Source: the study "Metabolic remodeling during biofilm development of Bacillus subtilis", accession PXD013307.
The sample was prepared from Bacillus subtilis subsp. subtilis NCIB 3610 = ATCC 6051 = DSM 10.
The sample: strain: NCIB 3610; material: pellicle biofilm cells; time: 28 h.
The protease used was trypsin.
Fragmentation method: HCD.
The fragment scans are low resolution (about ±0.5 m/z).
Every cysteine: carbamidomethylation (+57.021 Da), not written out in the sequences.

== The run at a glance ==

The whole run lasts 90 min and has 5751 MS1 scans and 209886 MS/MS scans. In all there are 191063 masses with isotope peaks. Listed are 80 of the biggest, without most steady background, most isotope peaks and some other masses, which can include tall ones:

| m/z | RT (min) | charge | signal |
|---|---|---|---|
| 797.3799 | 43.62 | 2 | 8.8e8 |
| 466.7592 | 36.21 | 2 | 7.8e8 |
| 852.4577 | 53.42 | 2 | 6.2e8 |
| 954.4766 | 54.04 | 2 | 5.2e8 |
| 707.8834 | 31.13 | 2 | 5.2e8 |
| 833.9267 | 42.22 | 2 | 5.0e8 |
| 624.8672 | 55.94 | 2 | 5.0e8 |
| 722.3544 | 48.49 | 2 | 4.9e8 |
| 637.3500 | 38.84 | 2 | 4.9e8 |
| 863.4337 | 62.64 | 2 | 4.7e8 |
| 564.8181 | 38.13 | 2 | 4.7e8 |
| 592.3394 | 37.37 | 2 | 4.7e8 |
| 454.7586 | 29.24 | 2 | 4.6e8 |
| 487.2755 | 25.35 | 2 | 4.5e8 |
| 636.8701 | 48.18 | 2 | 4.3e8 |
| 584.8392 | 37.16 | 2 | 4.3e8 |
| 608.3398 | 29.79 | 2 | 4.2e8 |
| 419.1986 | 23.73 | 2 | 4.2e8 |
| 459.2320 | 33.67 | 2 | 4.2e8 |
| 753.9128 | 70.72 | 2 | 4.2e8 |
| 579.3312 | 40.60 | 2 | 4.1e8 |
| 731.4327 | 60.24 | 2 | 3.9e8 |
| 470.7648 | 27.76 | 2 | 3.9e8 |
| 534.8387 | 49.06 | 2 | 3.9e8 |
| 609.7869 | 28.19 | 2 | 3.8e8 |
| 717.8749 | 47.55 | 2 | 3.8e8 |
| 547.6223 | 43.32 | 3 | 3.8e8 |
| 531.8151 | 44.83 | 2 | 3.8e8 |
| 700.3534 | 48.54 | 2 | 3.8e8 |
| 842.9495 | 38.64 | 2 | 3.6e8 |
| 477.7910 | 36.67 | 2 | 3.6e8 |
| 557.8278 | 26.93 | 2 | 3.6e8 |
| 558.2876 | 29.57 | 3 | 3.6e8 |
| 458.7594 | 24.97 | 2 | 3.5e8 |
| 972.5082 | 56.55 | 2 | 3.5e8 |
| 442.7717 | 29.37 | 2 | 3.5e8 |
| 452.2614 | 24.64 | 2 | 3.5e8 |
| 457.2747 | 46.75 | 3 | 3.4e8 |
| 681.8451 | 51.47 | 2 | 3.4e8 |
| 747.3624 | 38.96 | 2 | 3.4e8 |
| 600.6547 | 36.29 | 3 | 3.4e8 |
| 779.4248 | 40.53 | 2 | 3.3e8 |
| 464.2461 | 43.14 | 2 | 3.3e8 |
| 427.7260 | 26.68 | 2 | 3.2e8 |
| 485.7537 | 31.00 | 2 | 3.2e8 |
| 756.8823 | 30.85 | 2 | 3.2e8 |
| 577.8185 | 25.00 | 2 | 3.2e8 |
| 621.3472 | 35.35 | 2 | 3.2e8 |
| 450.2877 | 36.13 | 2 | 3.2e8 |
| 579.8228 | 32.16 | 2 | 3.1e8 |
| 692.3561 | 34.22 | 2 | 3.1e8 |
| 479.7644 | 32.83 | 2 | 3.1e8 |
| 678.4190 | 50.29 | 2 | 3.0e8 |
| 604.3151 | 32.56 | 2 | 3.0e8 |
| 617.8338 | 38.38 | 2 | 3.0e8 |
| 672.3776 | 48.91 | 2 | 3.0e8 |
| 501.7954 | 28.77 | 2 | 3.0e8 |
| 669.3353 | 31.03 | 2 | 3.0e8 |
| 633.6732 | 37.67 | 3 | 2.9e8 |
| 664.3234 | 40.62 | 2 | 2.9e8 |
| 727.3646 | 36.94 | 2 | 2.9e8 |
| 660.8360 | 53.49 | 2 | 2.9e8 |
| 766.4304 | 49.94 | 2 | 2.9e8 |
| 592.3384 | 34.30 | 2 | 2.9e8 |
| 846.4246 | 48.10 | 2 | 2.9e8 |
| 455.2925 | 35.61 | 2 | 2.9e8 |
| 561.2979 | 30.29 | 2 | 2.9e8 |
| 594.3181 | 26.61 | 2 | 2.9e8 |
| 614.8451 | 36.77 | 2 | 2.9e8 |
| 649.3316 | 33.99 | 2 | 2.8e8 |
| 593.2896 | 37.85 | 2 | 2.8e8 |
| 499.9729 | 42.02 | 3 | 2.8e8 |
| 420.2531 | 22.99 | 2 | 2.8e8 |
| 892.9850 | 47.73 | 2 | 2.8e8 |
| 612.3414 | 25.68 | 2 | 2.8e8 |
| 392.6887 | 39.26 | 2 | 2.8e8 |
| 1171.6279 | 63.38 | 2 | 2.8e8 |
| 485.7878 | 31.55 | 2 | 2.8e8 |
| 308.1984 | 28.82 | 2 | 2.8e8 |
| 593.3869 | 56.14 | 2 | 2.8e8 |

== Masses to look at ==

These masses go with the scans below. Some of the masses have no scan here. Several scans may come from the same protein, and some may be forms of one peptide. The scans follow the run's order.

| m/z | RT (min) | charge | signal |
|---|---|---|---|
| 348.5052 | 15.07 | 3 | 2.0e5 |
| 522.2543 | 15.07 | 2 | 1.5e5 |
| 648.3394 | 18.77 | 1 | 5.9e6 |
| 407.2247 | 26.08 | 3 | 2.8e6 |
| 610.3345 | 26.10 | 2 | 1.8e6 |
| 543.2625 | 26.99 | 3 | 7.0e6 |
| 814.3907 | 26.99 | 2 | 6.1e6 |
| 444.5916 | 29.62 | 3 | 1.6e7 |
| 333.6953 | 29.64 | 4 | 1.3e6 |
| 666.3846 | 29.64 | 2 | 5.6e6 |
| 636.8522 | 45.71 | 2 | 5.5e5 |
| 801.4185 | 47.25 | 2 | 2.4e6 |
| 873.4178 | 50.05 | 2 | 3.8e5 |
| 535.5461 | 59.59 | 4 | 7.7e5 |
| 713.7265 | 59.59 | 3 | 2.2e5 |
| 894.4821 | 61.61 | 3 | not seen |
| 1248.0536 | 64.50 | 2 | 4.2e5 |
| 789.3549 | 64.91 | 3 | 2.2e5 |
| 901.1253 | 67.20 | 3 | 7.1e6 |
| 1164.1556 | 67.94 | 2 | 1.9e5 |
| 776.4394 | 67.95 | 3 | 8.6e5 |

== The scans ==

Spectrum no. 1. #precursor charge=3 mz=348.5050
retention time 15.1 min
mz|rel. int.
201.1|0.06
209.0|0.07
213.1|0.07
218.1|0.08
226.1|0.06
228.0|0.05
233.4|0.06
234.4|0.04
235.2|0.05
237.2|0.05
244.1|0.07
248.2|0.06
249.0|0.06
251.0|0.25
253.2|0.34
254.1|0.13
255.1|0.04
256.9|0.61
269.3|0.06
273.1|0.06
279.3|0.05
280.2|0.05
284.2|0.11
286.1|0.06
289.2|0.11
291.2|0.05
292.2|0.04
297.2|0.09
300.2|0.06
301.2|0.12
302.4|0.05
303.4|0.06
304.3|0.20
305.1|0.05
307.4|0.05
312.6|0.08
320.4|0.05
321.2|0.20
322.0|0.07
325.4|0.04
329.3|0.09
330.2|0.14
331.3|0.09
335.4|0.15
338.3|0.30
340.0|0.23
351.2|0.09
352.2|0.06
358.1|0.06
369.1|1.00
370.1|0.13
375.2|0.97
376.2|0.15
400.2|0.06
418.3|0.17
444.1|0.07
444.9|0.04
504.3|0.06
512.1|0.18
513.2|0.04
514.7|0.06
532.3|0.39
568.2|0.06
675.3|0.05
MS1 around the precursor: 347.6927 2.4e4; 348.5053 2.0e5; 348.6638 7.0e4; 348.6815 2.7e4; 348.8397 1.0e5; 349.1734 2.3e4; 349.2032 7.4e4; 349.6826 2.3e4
Peak identities:
| m/z | ion |
|---|---|
| 304.3 | y2 +ER |
| 375.2 | y3 +A |
| 512.1 | y4 +H |
| 256.9 | y4++ |
| 675.3 | y5 +Y |
| 338.3 | y5++ |
| 369.1 | b3 +RPD |
| 532.3 | b4 +Y |
| 335.4 | b5++ +H |
| 351.2 | b3-H2O |
| 370.1 | b3 isotope |
| 376.2 | y3 isotope |
| 513.2 | y4 isotope |
Proposed peptides:
#1 RPDYHAER (very high, 99%)
Source protein: Putative zinc protease AlbF (albF, P71006)

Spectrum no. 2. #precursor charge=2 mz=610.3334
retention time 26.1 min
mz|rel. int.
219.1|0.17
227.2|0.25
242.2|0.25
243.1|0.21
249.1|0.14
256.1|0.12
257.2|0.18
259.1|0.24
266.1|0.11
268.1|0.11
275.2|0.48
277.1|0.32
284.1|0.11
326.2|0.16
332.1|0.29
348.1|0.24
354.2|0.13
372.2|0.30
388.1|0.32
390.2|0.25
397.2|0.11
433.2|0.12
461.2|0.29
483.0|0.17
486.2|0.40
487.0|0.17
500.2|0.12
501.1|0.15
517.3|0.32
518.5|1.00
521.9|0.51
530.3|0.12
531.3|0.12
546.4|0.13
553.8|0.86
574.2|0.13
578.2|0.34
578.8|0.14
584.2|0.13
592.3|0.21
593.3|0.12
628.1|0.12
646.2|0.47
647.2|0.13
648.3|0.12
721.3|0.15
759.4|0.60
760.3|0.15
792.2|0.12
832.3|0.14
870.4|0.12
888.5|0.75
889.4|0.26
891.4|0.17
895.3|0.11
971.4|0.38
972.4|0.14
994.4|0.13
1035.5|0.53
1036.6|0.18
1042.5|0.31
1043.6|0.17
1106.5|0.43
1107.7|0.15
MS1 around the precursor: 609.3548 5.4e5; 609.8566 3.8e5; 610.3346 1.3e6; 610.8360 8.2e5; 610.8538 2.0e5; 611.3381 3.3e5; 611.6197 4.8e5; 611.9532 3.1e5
Peak identities:
| m/z | ion |
|---|---|
| 275.2 | y2 +KK |
| 388.1 | y3 +L |
| 517.3 | y4 +E |
| 646.2 | y5 +E |
| 759.4 | y6 +I |
| 888.5 | y7 +E |
| 1035.5 | y8 +M[+15.9949] |
| 518.5 | y8++ |
| 1106.5 | y9 +A |
| 553.8 | y9++ |
| 332.1 | b3 +IAM[+15.9949] |
| 461.2 | b4 +E |
| 574.2 | b5 +I |
| 832.3 | b7 +EE |
| 257.2 | y2-H2O |
| 500.2 | y4-NH3 |
| 870.4 | y7-H2O |
| 433.2 | a4 |
| 647.2 | y5 isotope |
| 760.3 | y6 isotope |
| 889.4 | y7 isotope |
| 1036.6 | y8 isotope |
| 1107.7 | y9 isotope |
Proposed peptides:
#1 IAM[+15.9949]EIEELKK (very high, 99%)
Source protein: Septum site-determining protein DivIVA (divIVA, P71021)

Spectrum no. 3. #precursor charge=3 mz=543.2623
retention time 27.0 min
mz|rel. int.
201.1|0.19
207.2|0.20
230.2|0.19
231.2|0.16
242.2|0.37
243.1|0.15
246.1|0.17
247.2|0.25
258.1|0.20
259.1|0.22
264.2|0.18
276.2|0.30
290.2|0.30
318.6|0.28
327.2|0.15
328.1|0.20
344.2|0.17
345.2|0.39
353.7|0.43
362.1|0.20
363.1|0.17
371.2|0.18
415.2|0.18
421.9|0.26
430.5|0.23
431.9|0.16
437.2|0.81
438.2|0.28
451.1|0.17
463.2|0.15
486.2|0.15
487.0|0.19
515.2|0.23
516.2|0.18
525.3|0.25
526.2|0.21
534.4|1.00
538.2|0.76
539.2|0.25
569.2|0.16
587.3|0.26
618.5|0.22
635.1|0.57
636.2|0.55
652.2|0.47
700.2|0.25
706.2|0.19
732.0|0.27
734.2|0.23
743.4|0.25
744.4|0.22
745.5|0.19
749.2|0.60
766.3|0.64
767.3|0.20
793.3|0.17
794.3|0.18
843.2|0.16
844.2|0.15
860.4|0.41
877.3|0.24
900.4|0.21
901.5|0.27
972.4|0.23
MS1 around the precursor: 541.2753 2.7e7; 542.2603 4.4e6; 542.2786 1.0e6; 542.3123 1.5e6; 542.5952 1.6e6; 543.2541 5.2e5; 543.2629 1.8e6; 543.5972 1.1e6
Peak identities:
| m/z | ion |
|---|---|
| 290.2 | y2 +DR |
| 437.2 | y3 +F |
| 538.2 | y4 +T |
| 652.2 | y5 +N |
| 766.3 | y6 +N |
| 242.2 | b2 +LK |
| 371.2 | b3 +E |
| 587.3 | b5 +ES |
| 431.9 | b7++ +FQ |
| 569.2 | b5-H2O |
| 438.2 | y3 isotope |
| 539.2 | y4 isotope |
| 767.3 | y6 isotope |
Proposed peptides:
#1 LKEESFQNNTFDR (very high, 99%)
Source protein: Alkaline phosphatase D (phoD, P42251)

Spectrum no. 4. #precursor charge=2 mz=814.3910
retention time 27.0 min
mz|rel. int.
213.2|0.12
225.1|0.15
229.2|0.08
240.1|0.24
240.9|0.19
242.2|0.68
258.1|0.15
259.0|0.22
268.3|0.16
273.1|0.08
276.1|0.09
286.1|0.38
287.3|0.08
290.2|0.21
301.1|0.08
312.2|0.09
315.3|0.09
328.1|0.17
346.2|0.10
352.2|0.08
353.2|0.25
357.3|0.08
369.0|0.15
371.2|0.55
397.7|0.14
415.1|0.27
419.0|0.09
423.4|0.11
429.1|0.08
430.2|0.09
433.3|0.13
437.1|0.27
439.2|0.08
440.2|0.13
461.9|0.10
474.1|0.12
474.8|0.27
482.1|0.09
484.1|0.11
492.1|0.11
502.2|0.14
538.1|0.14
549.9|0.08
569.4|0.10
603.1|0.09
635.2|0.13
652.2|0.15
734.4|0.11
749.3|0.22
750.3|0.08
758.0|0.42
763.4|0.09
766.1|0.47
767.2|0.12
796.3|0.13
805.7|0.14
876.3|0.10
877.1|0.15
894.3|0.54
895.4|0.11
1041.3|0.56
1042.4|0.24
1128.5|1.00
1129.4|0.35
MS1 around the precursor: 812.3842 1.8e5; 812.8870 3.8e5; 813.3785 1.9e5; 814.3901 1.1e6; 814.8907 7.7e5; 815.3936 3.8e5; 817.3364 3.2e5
The same neutral mass as scan 3, at another charge and at about the same time. The peaks in common include that scan's b2, b3, y2, y3, y4, y5 and y6.
Peak identities:
| m/z | ion |
|---|---|
| 290.2 | y2 +DR |
| 437.1 | y3 +F |
| 538.1 | y4 +T |
| 652.2 | y5 +N |
| 766.1 | y6 +N |
| 894.3 | y7 +Q |
| 1041.3 | y8 +F |
| 1128.5 | y9 +S |
| 758.0 | y12++ +KEE |
| 242.2 | b2 +LK |
| 371.2 | b3 +E |
| 734.4 | b6 +ESF |
| 273.1 | y2-NH3 |
| 635.2 | y5-NH3 |
| 225.1 | b2-NH3 |
| 353.2 | b3-H2O |
| 482.1 | b4-H2O |
| 767.2 | y6 isotope |
| 895.4 | y7 isotope |
| 1042.4 | y8 isotope |
| 1129.4 | y9 isotope |
Proposed peptides:
#1 LKEESFQNNTFDR (very high, 99%)
Source protein: Alkaline phosphatase D (phoD, P42251)

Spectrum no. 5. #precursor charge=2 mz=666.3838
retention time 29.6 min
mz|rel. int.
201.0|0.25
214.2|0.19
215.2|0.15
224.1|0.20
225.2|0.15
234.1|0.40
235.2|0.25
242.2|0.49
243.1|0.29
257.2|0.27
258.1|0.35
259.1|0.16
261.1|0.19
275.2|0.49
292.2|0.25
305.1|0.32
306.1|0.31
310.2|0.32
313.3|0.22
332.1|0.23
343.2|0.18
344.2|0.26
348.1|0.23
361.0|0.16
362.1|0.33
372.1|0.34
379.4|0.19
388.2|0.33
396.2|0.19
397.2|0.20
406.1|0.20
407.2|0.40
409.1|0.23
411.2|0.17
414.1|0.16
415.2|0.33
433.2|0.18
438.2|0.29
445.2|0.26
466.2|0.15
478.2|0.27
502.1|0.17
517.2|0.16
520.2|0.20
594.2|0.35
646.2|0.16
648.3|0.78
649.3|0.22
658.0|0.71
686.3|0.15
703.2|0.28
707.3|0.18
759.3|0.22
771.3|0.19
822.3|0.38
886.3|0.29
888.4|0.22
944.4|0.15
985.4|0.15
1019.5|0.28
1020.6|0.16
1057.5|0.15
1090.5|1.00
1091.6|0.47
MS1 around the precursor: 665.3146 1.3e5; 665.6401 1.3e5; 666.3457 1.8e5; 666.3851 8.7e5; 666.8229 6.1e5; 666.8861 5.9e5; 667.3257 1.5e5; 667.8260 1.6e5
Relative to scan 2, this peptide measures about 112.10 Da heavier. The peaks in common include that scan's y2, y3, y4, y5, y6 and y7. Shifted by that mass: that scan's b5 to 686.3 (b6 here), b7 to 944.4 (b8 here).
Peak identities:
| m/z | ion |
|---|---|
| 275.2 | y2 +KK |
| 388.2 | y3 +L |
| 517.2 | y4 +E |
| 646.2 | y5 +E |
| 759.3 | y6 +I |
| 888.4 | y7 +E |
| 1019.5 | y8 +M |
| 1090.5 | y9 +A |
| 242.2 | b2 +KI |
| 313.3 | b3 +A |
| 686.3 | b6 +MEI |
| 944.4 | b8 +EE |
| 1057.5 | b9 +L |
| 257.2 | y2-H2O |
| 258.1 | y2-NH3 |
| 224.1 | b2-H2O |
| 214.2 | a2 |
| 1020.6 | y8 isotope |
| 1091.6 | y9 isotope |
Proposed peptides:
#1 KIAMEIEELKK (very high, 99%)
Source protein: Septum site-determining protein DivIVA (divIVA, P71021)

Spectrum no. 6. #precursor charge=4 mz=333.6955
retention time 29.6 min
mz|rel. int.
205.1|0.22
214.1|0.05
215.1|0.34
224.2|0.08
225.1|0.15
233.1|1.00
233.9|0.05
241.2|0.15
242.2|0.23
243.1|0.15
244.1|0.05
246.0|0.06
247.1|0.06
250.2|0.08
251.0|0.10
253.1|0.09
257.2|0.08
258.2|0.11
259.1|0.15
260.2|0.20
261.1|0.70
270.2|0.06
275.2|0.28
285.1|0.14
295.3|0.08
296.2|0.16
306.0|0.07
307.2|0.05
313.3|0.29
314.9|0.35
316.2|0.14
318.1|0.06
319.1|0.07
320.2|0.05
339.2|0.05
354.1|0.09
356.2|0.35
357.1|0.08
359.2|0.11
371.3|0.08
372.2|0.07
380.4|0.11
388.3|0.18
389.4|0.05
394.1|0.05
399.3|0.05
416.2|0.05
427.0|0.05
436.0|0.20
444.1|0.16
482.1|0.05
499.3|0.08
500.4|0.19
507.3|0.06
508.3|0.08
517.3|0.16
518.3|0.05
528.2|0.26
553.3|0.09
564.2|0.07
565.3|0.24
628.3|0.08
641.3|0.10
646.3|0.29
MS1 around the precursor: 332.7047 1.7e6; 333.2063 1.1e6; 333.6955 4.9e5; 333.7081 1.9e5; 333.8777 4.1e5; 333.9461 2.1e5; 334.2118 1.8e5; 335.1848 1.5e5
The same neutral mass as scan 5, in a different charge state and at about the same time. Recurring here: that scan's b2, b3, y2, y3, y4 and y5.
Peak identities:
| m/z | ion |
|---|---|
| 275.2 | y2 +KK |
| 388.3 | y3 +L |
| 517.3 | y4 +E |
| 646.3 | y5 +E |
| 380.4 | y6++ +I |
| 242.2 | b2 +KI |
| 313.3 | b3 +A |
| 258.2 | y2-NH3 |
| 499.3 | y4-H2O |
| 314.9 | y5-H2O++ |
| 224.2 | b2-H2O |
| 225.1 | b2-NH3 |
| 295.3 | b3-H2O |
| 296.2 | b3-NH3 |
| 389.4 | y3 isotope |
| 518.3 | y4 isotope |
Proposed peptides:
#1 KIAMEIEELKK (very high, 99%)
Source protein: Septum site-determining protein DivIVA (divIVA, P71021)

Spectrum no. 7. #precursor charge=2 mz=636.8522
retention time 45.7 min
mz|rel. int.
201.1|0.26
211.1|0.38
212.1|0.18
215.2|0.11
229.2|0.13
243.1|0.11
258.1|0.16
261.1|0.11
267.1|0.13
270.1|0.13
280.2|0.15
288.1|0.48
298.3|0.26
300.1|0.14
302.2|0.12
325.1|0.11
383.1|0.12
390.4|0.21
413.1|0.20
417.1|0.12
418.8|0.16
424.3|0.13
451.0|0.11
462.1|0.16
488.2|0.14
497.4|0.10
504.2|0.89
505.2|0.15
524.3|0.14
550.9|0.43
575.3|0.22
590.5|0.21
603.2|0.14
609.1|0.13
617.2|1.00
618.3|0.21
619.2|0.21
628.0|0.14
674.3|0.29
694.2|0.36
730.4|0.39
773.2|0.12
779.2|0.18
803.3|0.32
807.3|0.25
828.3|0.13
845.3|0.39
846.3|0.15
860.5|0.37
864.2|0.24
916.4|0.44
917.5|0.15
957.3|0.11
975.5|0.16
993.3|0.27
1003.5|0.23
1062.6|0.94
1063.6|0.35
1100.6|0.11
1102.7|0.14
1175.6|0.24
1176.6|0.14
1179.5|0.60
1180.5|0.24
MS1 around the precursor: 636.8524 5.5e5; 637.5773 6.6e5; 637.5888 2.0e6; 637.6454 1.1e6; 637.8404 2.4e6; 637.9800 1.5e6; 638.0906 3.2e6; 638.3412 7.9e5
Peak identities:
| m/z | ion |
|---|---|
| 462.1 | y3 +WTR |
| 575.3 | y4 +L |
| 674.3 | y5 +V |
| 860.5 | y7 +SV |
| 975.5 | y8 +D |
| 488.2 | y8++ |
| 1062.6 | y9 +S |
| 1175.6 | y10 +L |
| 211.1 | b2 +PL |
| 298.3 | b3 +S |
| 413.1 | b4 +D |
| 258.1 | y2-H2O |
| 280.2 | b3-H2O |
| 270.1 | a3 |
| 628.0 | prec-H2O++ |
| 1063.6 | y9 isotope |
| 1176.6 | y10 isotope |
Proposed peptides:
#1 PLSDSVVLWTR (very high, 99%)
Source protein: Alkaline phosphatase D (phoD, P42251)

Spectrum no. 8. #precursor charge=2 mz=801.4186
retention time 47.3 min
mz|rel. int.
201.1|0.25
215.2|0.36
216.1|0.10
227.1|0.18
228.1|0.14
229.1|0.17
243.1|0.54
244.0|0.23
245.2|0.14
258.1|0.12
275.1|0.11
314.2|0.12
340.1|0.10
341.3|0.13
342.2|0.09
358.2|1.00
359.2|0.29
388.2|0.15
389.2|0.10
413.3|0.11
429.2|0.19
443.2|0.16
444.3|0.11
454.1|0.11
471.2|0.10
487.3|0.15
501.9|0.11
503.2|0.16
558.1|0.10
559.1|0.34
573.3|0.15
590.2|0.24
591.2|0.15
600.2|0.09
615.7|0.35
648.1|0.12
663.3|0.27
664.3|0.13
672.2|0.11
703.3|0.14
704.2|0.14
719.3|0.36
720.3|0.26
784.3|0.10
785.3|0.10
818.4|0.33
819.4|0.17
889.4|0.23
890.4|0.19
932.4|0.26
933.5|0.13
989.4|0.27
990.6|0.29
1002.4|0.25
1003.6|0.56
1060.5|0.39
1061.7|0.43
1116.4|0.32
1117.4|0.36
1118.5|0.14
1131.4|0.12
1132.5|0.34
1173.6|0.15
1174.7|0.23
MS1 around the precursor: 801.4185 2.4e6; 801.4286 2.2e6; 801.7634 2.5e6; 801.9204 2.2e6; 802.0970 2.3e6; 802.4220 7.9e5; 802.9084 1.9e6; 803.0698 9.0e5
Peak identities:
| m/z | ion |
|---|---|
| 275.1 | y2 +QK |
| 388.2 | y3 +L |
| 503.2 | y4 +D |
| 590.2 | y5 +S |
| 703.3 | y6 +I |
| 818.4 | y7 +D |
| 1002.4 | y9 +AL |
| 501.9 | y9++ |
| 243.1 | b2 +IE |
| 358.2 | b3 +D |
| 471.2 | b4 +I |
| 600.2 | b5 +E |
| 784.3 | b7 +AL |
| 258.1 | y2-NH3 |
| 573.3 | y5-NH3 |
| 340.1 | b3-H2O |
| 215.2 | a2 |
| 443.2 | a4 |
| 359.2 | b3 isotope |
| 819.4 | y7 isotope |
Proposed peptides:
#1 IEDIEALDISDLQK (very high, 99%)
Source protein: Putative zinc protease AlbF (albF, P71006)

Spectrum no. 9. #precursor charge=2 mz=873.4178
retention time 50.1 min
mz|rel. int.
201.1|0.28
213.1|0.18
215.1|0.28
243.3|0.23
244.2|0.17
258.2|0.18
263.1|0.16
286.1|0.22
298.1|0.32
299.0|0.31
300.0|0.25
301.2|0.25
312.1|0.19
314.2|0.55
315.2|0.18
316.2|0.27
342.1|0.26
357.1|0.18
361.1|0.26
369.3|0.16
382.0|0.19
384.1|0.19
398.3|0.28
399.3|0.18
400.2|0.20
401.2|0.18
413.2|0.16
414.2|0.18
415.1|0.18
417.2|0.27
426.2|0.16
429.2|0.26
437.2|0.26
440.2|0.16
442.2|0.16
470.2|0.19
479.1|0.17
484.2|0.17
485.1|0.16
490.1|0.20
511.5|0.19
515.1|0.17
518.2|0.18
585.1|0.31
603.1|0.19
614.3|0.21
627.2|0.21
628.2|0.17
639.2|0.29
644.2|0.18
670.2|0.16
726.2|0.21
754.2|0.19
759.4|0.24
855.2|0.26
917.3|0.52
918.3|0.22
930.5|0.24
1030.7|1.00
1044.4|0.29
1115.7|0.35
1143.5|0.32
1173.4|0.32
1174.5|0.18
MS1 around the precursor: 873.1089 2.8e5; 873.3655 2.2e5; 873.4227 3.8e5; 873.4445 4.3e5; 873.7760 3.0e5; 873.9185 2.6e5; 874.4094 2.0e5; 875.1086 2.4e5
Peak identities:
| m/z | ion |
|---|---|
| 437.2 | y3 +YVR |
| 639.2 | y5 +SD |
| 754.2 | y6 +D |
| 917.3 | y7 +Y |
| 1030.7 | y8 +I |
| 1143.5 | y9 +I |
| 316.2 | b3 +DSL |
| 417.2 | b4 +T |
| 603.1 | b6 +DA |
| 298.1 | b3-H2O |
| 585.1 | b6-H2O |
| 918.3 | y7 isotope |
Proposed peptides:
#1 DSLTDAIIYDSDYVR (very high, 99%)
Source protein: Putative zinc protease AlbF (albF, P71006)

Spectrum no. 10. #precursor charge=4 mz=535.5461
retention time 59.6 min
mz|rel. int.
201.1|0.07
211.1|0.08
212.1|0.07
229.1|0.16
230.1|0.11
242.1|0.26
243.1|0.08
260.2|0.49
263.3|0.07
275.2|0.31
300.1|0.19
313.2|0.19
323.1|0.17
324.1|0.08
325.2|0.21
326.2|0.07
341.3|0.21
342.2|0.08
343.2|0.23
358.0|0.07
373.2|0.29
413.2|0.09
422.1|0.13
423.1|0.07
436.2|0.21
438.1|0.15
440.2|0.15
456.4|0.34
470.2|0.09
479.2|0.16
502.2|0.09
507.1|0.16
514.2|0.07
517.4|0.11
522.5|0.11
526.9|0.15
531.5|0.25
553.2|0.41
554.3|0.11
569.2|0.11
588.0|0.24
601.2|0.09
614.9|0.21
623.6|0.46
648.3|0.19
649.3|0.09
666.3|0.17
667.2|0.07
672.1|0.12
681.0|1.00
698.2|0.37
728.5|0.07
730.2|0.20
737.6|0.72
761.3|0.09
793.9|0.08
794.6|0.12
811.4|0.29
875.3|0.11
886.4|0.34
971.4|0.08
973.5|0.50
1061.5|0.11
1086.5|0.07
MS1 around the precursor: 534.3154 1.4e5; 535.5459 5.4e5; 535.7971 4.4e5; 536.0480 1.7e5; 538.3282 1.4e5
Peak identities:
| m/z | ion |
|---|---|
| 275.2 | y2 +KK |
| 761.3 | y6 |
| 1061.5 | y8 +WN |
| 588.0 | y9++ +L |
| 623.6 | y10++ +A |
| 681.0 | y11++ +D |
| 737.6 | y12++ +L |
| 793.9 | y13++ +L |
| 343.2 | b3 +QTI |
| 440.2 | b4 +P |
| 553.2 | b5 +I |
| 666.3 | b6 +L |
| 373.2 | y3-NH3 |
| 728.5 | y12-H2O++ |
| 325.2 | b3-H2O |
| 875.3 | y7 or b15++ |
| 554.3 | b5 isotope |
| 667.2 | b6 isotope |
Proposed peptides:
#1 QTIPILLDALWNHSFDKK (very high, 99%)
Source protein: Putative zinc protease AlbF (albF, P71006)

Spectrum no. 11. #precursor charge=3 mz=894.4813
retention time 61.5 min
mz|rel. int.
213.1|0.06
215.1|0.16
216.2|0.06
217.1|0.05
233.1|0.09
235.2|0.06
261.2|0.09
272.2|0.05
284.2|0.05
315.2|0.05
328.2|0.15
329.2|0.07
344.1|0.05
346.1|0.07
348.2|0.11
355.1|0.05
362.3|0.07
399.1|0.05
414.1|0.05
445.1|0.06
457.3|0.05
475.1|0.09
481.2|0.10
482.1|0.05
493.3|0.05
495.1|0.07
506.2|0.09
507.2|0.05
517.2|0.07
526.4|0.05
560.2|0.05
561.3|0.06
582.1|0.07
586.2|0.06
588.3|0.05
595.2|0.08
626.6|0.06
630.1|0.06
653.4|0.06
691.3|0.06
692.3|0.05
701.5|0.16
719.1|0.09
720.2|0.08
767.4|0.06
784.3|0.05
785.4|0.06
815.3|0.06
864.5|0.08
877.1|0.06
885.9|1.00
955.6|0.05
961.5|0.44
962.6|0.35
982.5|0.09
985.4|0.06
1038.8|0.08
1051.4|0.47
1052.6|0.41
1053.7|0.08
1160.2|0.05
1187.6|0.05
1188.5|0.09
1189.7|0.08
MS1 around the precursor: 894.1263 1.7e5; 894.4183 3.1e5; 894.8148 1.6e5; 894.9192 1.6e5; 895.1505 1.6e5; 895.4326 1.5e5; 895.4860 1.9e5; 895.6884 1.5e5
Peak identities:
| m/z | ion |
|---|---|
| 517.2 | y4 |
| 767.4 | y6 +HL |
| 864.5 | y7 +P |
| 961.5 | y8 +P |
| 481.2 | y8++ |
| 1187.6 | y10 +LL |
| 982.5 | y18++ |
| 1038.8 | y19++ +I |
| 233.1 | b2 +MT |
| 346.1 | b3 +L |
| 493.3 | b4 +F |
| 719.1 | b6 +LI |
| 215.1 | b2-H2O |
| 328.2 | b3-H2O |
| 475.1 | b4-H2O |
| 701.5 | b6-H2O |
| 815.3 | b8-H2O |
Proposed peptides:
#1 MTLFLIGGSENTETLLPPHLQLEK (high, 90%)
Source protein: Putative zinc protease AlbF (albF, P71006)

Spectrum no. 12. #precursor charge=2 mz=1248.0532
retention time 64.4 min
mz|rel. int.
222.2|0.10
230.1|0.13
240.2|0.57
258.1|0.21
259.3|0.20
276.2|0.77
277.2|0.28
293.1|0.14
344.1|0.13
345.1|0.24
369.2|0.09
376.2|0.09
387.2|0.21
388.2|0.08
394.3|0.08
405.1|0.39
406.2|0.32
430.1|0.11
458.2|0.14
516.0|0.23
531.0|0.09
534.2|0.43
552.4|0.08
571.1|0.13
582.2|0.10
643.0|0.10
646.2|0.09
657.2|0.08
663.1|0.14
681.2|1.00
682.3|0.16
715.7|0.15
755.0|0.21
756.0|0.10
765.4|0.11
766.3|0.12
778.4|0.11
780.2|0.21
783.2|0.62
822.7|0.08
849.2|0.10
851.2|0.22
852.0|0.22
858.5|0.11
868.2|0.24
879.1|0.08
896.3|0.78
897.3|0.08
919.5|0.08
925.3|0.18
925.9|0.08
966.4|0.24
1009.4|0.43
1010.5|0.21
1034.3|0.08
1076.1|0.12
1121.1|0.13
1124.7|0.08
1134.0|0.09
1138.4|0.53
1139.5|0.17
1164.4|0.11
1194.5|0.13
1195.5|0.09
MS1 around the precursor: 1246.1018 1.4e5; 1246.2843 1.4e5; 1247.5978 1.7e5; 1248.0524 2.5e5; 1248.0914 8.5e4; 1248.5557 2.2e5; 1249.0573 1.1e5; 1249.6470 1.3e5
Peak identities:
| m/z | ion |
|---|---|
| 276.2 | y2 +KE |
| 405.1 | y3 +E |
| 534.2 | y4 +E |
| 681.2 | y5 +F |
| 780.2 | y6 +V |
| 966.4 | y8 +DA |
| 1194.5 | y10 +EV |
| 925.9 | y15++ |
| 1076.1 | y17++ +WD |
| 230.1 | b2 +ND |
| 345.1 | b3 +D |
| 531.0 | b4 +W |
| 646.2 | b5 +D |
| 783.2 | b6 +H |
| 896.3 | b7 +L |
| 1009.4 | b8 +L |
| 1138.4 | b9 +E |
| 858.5 | b14++ |
| 258.1 | y2-H2O |
| 387.2 | y3-H2O |
| 1124.7 | y18-H2O++ |
| 766.3 | b6-NH3 |
| 868.2 | a7 |
| 682.3 | y5 isotope |
| 897.3 | b7 isotope |
| 1010.5 | b8 isotope |
| 1139.5 | b9 isotope |
| 1195.5 | y10 isotope |
Proposed peptides:
#1 NDDWDHLLEYEVDAVFEEKE (very high, 99%)
Source protein: Septum site-determining protein DivIVA (divIVA, P71021)

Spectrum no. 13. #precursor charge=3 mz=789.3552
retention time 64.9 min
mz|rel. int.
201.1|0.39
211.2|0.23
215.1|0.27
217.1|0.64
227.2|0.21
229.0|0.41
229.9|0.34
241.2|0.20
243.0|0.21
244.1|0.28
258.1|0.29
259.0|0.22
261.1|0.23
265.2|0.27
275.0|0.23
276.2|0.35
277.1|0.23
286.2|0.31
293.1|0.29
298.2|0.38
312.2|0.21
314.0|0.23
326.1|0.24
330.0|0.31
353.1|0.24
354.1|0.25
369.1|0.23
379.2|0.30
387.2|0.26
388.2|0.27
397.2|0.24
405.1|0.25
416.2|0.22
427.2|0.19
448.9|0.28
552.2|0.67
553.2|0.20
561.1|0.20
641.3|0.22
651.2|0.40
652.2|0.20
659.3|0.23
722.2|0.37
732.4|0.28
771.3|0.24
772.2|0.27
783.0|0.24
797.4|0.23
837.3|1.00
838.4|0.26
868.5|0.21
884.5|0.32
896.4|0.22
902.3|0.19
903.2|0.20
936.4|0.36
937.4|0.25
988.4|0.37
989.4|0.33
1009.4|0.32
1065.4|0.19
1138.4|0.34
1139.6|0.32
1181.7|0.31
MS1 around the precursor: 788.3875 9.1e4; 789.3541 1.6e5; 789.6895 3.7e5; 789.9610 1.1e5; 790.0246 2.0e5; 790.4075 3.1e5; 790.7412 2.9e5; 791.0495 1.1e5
Relative to scan 12, this peptide measures about 129.05 Da lighter. The peaks in common include scan 12's b7, b8 and b9. Moved by the same mass: scan 12's y3 to 276.2 (y2 here), y4 to 405.1 (y3 here), y5 to 552.2 (y4 here), y8 to 837.3 (y7 here), y10 to 1065.4 (y9 here).
Peak identities:
| m/z | ion |
|---|---|
| 276.2 | y2 +EK |
| 405.1 | y3 +E |
| 552.2 | y4 +F |
| 326.1 | y5++ +V |
| 722.2 | y6 +A |
| 837.3 | y7 +D |
| 936.4 | y8 +V |
| 1065.4 | y9 +E |
| 896.4 | b7 |
| 1009.4 | b8 +L |
| 1138.4 | b9 +E |
| 387.2 | y3-H2O |
| 651.2 | y5 or b10++ |
| 553.2 | y4 isotope |
| 838.4 | y7 isotope |
| 937.4 | y8 isotope |
Proposed peptides:
#1 NDDWDHLLEYEVDAVFEEK (very high, 99%)
Source protein: Septum site-determining protein DivIVA (divIVA, P71021)

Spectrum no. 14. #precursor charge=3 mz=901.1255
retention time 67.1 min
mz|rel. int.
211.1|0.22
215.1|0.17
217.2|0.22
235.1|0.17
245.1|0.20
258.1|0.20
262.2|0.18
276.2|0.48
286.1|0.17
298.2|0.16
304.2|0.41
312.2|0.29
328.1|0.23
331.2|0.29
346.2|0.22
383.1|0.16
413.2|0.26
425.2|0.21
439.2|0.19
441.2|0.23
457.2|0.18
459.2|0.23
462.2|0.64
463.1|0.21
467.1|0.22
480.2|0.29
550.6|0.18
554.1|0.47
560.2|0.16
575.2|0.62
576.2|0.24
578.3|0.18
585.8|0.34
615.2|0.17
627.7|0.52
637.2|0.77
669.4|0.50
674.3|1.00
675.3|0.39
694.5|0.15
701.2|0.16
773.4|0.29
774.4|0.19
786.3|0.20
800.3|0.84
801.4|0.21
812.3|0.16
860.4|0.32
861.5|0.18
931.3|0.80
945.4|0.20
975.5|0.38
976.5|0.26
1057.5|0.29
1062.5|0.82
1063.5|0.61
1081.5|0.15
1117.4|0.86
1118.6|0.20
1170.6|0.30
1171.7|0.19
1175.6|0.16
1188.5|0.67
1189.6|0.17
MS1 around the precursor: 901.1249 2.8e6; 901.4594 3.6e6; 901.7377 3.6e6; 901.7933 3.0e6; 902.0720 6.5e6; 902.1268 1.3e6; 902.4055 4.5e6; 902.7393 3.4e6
Compared with scan 7, this peptide measures about 1428.66 Da heavier. The peaks in common include that scan's y3, y4, y5, y7, y8, y9 and y10.
Peak identities:
| m/z | ion |
|---|---|
| 276.2 | y2 +TR |
| 462.2 | y3 +W |
| 575.2 | y4 +L |
| 674.3 | y5 +V |
| 773.4 | y6 +V |
| 860.4 | y7 +S |
| 975.5 | y8 +D |
| 1062.5 | y9 +S |
| 1175.6 | y10 +L |
| 694.5 | y12++ +DP |
| 235.1 | b2 +FS |
| 1170.6 | b11 |
| 258.1 | y2-H2O |
| 467.1 | b4-H2O |
| 812.3 | b7-H2O |
| 1081.5 | b10-H2O |
| 457.2 | a4 |
| 701.2 | a6 |
| 463.1 | y3 isotope |
| 576.2 | y4 isotope |
| 675.3 | y5 isotope |
| 861.5 | y7 isotope |
| 976.5 | y8 isotope |
| 1063.5 | y9 isotope |
| 1171.7 | b11 isotope |
Proposed peptides:
#1 FSSYPFTLGVASGDPLSDSVVLWTR (very high, 99%)
Source protein: Alkaline phosphatase D (phoD, P42251)

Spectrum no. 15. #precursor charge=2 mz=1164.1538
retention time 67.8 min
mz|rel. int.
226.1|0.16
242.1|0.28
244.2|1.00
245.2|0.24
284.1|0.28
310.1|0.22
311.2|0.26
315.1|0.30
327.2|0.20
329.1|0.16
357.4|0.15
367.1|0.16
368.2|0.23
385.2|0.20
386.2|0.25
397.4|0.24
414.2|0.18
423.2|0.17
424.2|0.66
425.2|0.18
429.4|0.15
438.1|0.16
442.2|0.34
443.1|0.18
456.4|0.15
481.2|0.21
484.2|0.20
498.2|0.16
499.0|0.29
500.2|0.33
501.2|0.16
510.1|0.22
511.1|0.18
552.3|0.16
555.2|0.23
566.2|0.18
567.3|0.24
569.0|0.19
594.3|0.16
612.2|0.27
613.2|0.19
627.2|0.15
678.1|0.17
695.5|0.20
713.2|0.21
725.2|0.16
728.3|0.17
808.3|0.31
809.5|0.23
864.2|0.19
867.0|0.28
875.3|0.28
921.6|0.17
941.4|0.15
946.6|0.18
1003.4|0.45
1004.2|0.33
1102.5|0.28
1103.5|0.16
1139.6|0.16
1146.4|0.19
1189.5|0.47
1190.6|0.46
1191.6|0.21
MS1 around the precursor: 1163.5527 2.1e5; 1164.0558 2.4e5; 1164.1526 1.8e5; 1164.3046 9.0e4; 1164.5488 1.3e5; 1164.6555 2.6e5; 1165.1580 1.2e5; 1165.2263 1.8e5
Peak identities:
| m/z | ion |
|---|---|
| 244.2 | y2 +PK |
| 315.1 | y3 +A |
| 386.2 | y4 +A |
| 500.2 | y5 +N |
| 728.3 | y7 +EV |
| 875.3 | y8 +F |
| 946.6 | y9 +A |
| 1003.4 | y10 +G |
| 1102.5 | y11 +V |
| 1189.5 | y12 +S |
| 242.1 | b3 +IAG |
| 442.2 | b5 +LS |
| 555.2 | b6 +L |
| 612.2 | b7 +G |
| 226.1 | y2-H2O |
| 368.2 | y4-H2O |
| 424.2 | b5-H2O |
| 594.3 | b7-H2O |
| 327.2 | a4 |
| 414.2 | a5 |
| 425.2 | b5-H2O isotope |
| 1004.2 | y10 isotope |
| 1103.5 | y11 isotope |
Proposed peptides:
#1 IAGLSLGLTIAQSVGAFEVNAAPK (very high, 98%)
Source protein: a variant or close relative of Alkaline phosphatase D (phoD, P42251)

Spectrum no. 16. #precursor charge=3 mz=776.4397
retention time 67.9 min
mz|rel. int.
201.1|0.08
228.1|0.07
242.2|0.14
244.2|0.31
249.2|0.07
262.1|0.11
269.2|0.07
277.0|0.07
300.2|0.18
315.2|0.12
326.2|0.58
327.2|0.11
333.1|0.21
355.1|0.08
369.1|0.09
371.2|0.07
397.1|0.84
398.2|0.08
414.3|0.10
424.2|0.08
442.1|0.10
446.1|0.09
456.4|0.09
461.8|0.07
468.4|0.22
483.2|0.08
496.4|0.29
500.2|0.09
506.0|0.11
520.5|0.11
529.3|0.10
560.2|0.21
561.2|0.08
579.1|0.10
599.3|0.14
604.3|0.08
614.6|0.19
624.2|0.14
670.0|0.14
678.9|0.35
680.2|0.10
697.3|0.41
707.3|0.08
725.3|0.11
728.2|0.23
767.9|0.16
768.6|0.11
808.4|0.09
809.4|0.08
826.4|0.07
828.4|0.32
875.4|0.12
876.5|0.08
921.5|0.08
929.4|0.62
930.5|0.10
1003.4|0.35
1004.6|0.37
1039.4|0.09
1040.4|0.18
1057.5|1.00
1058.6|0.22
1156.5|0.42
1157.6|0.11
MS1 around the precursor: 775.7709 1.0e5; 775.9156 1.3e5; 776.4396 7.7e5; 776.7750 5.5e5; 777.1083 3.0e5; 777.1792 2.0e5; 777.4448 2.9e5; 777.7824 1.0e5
Same neutral mass as scan 15, in a different charge state and at about the same time. Recurring here: scan 15's b3, b5, y2, y3, y5, y7, y8 and y10.
Peak identities:
| m/z | ion |
|---|---|
| 244.2 | y2 +PK |
| 315.2 | y3 +A |
| 500.2 | y5 +NA |
| 599.3 | y6 +V |
| 300.2 | y6++ |
| 728.2 | y7 +E |
| 875.4 | y8 +F |
| 1003.4 | y10 +GA |
| 242.2 | b3 +IAG |
| 355.1 | b4 +L |
| 442.1 | b5 +S |
| 725.3 | b8 +LGL |
| 826.4 | b9 +T |
| 483.2 | y5-NH3 |
| 929.4 | y9-NH3 |
| 424.2 | b5-H2O |
| 921.5 | b10-H2O |
| 876.5 | y8 isotope |
| 930.5 | y9-NH3 isotope |
Proposed peptides:
#1 IAGLSLGLTIAQSVGAFEVNAAPK (very high, 99%)
Source protein: a variant or close relative of Alkaline phosphatase D (phoD, P42251)

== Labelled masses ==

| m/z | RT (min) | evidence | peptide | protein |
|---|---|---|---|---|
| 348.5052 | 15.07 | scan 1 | RPDYHAER | albF |
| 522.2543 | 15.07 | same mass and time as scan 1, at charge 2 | RPDYHAER | albF |
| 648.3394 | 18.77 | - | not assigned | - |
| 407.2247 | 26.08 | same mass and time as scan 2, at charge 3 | IAM[+15.9949]EIEELKK | divIVA |
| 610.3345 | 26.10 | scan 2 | IAM[+15.9949]EIEELKK | divIVA |
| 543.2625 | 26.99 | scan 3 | LKEESFQNNTFDR | phoD |
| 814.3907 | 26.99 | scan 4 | LKEESFQNNTFDR | phoD |
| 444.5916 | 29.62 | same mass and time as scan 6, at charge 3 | KIAMEIEELKK | divIVA |
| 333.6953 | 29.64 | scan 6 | KIAMEIEELKK | divIVA |
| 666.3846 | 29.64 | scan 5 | KIAMEIEELKK | divIVA |
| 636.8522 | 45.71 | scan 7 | PLSDSVVLWTR | phoD |
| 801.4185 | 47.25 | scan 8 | IEDIEALDISDLQK | albF |
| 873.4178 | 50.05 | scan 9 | DSLTDAIIYDSDYVR | albF |
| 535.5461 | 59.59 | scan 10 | QTIPILLDALWNHSFDKK | albF |
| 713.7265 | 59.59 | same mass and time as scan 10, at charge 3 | QTIPILLDALWNHSFDKK | albF |
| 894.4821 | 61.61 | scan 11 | MTLFLIGGSENTETLLPPHLQLEK | albF |
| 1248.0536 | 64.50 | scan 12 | NDDWDHLLEYEVDAVFEEKE | divIVA |
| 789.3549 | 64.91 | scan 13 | NDDWDHLLEYEVDAVFEEK | divIVA |
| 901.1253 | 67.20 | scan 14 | FSSYPFTLGVASGDPLSDSVVLWTR | phoD |
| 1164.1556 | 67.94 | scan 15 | IAGLSLGLTIAQSVGAFEVNAAPK | a variant or close relative of phoD |
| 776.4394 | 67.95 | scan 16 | IAGLSLGLTIAQSVGAFEVNAAPK | a variant or close relative of phoD |

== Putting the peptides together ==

- Scans 1, 8, 9, 10 and 11: 5 peptides of Putative zinc protease AlbF (albF, P71006). These scans cover residues 113-130, 176-189, 200-231 and 356-370 of its 426 residues.
- Scans 2, 5, 6, 12 and 13: 4 peptides of Septum site-determining protein DivIVA (divIVA, P71021). These scans cover residues 113-123 and 145-164 of its 164 residues.
- Scans 3, 4, 7, 14, 15 and 16: 4 peptides of Alkaline phosphatase D (phoD, P42251) or of its close relatives.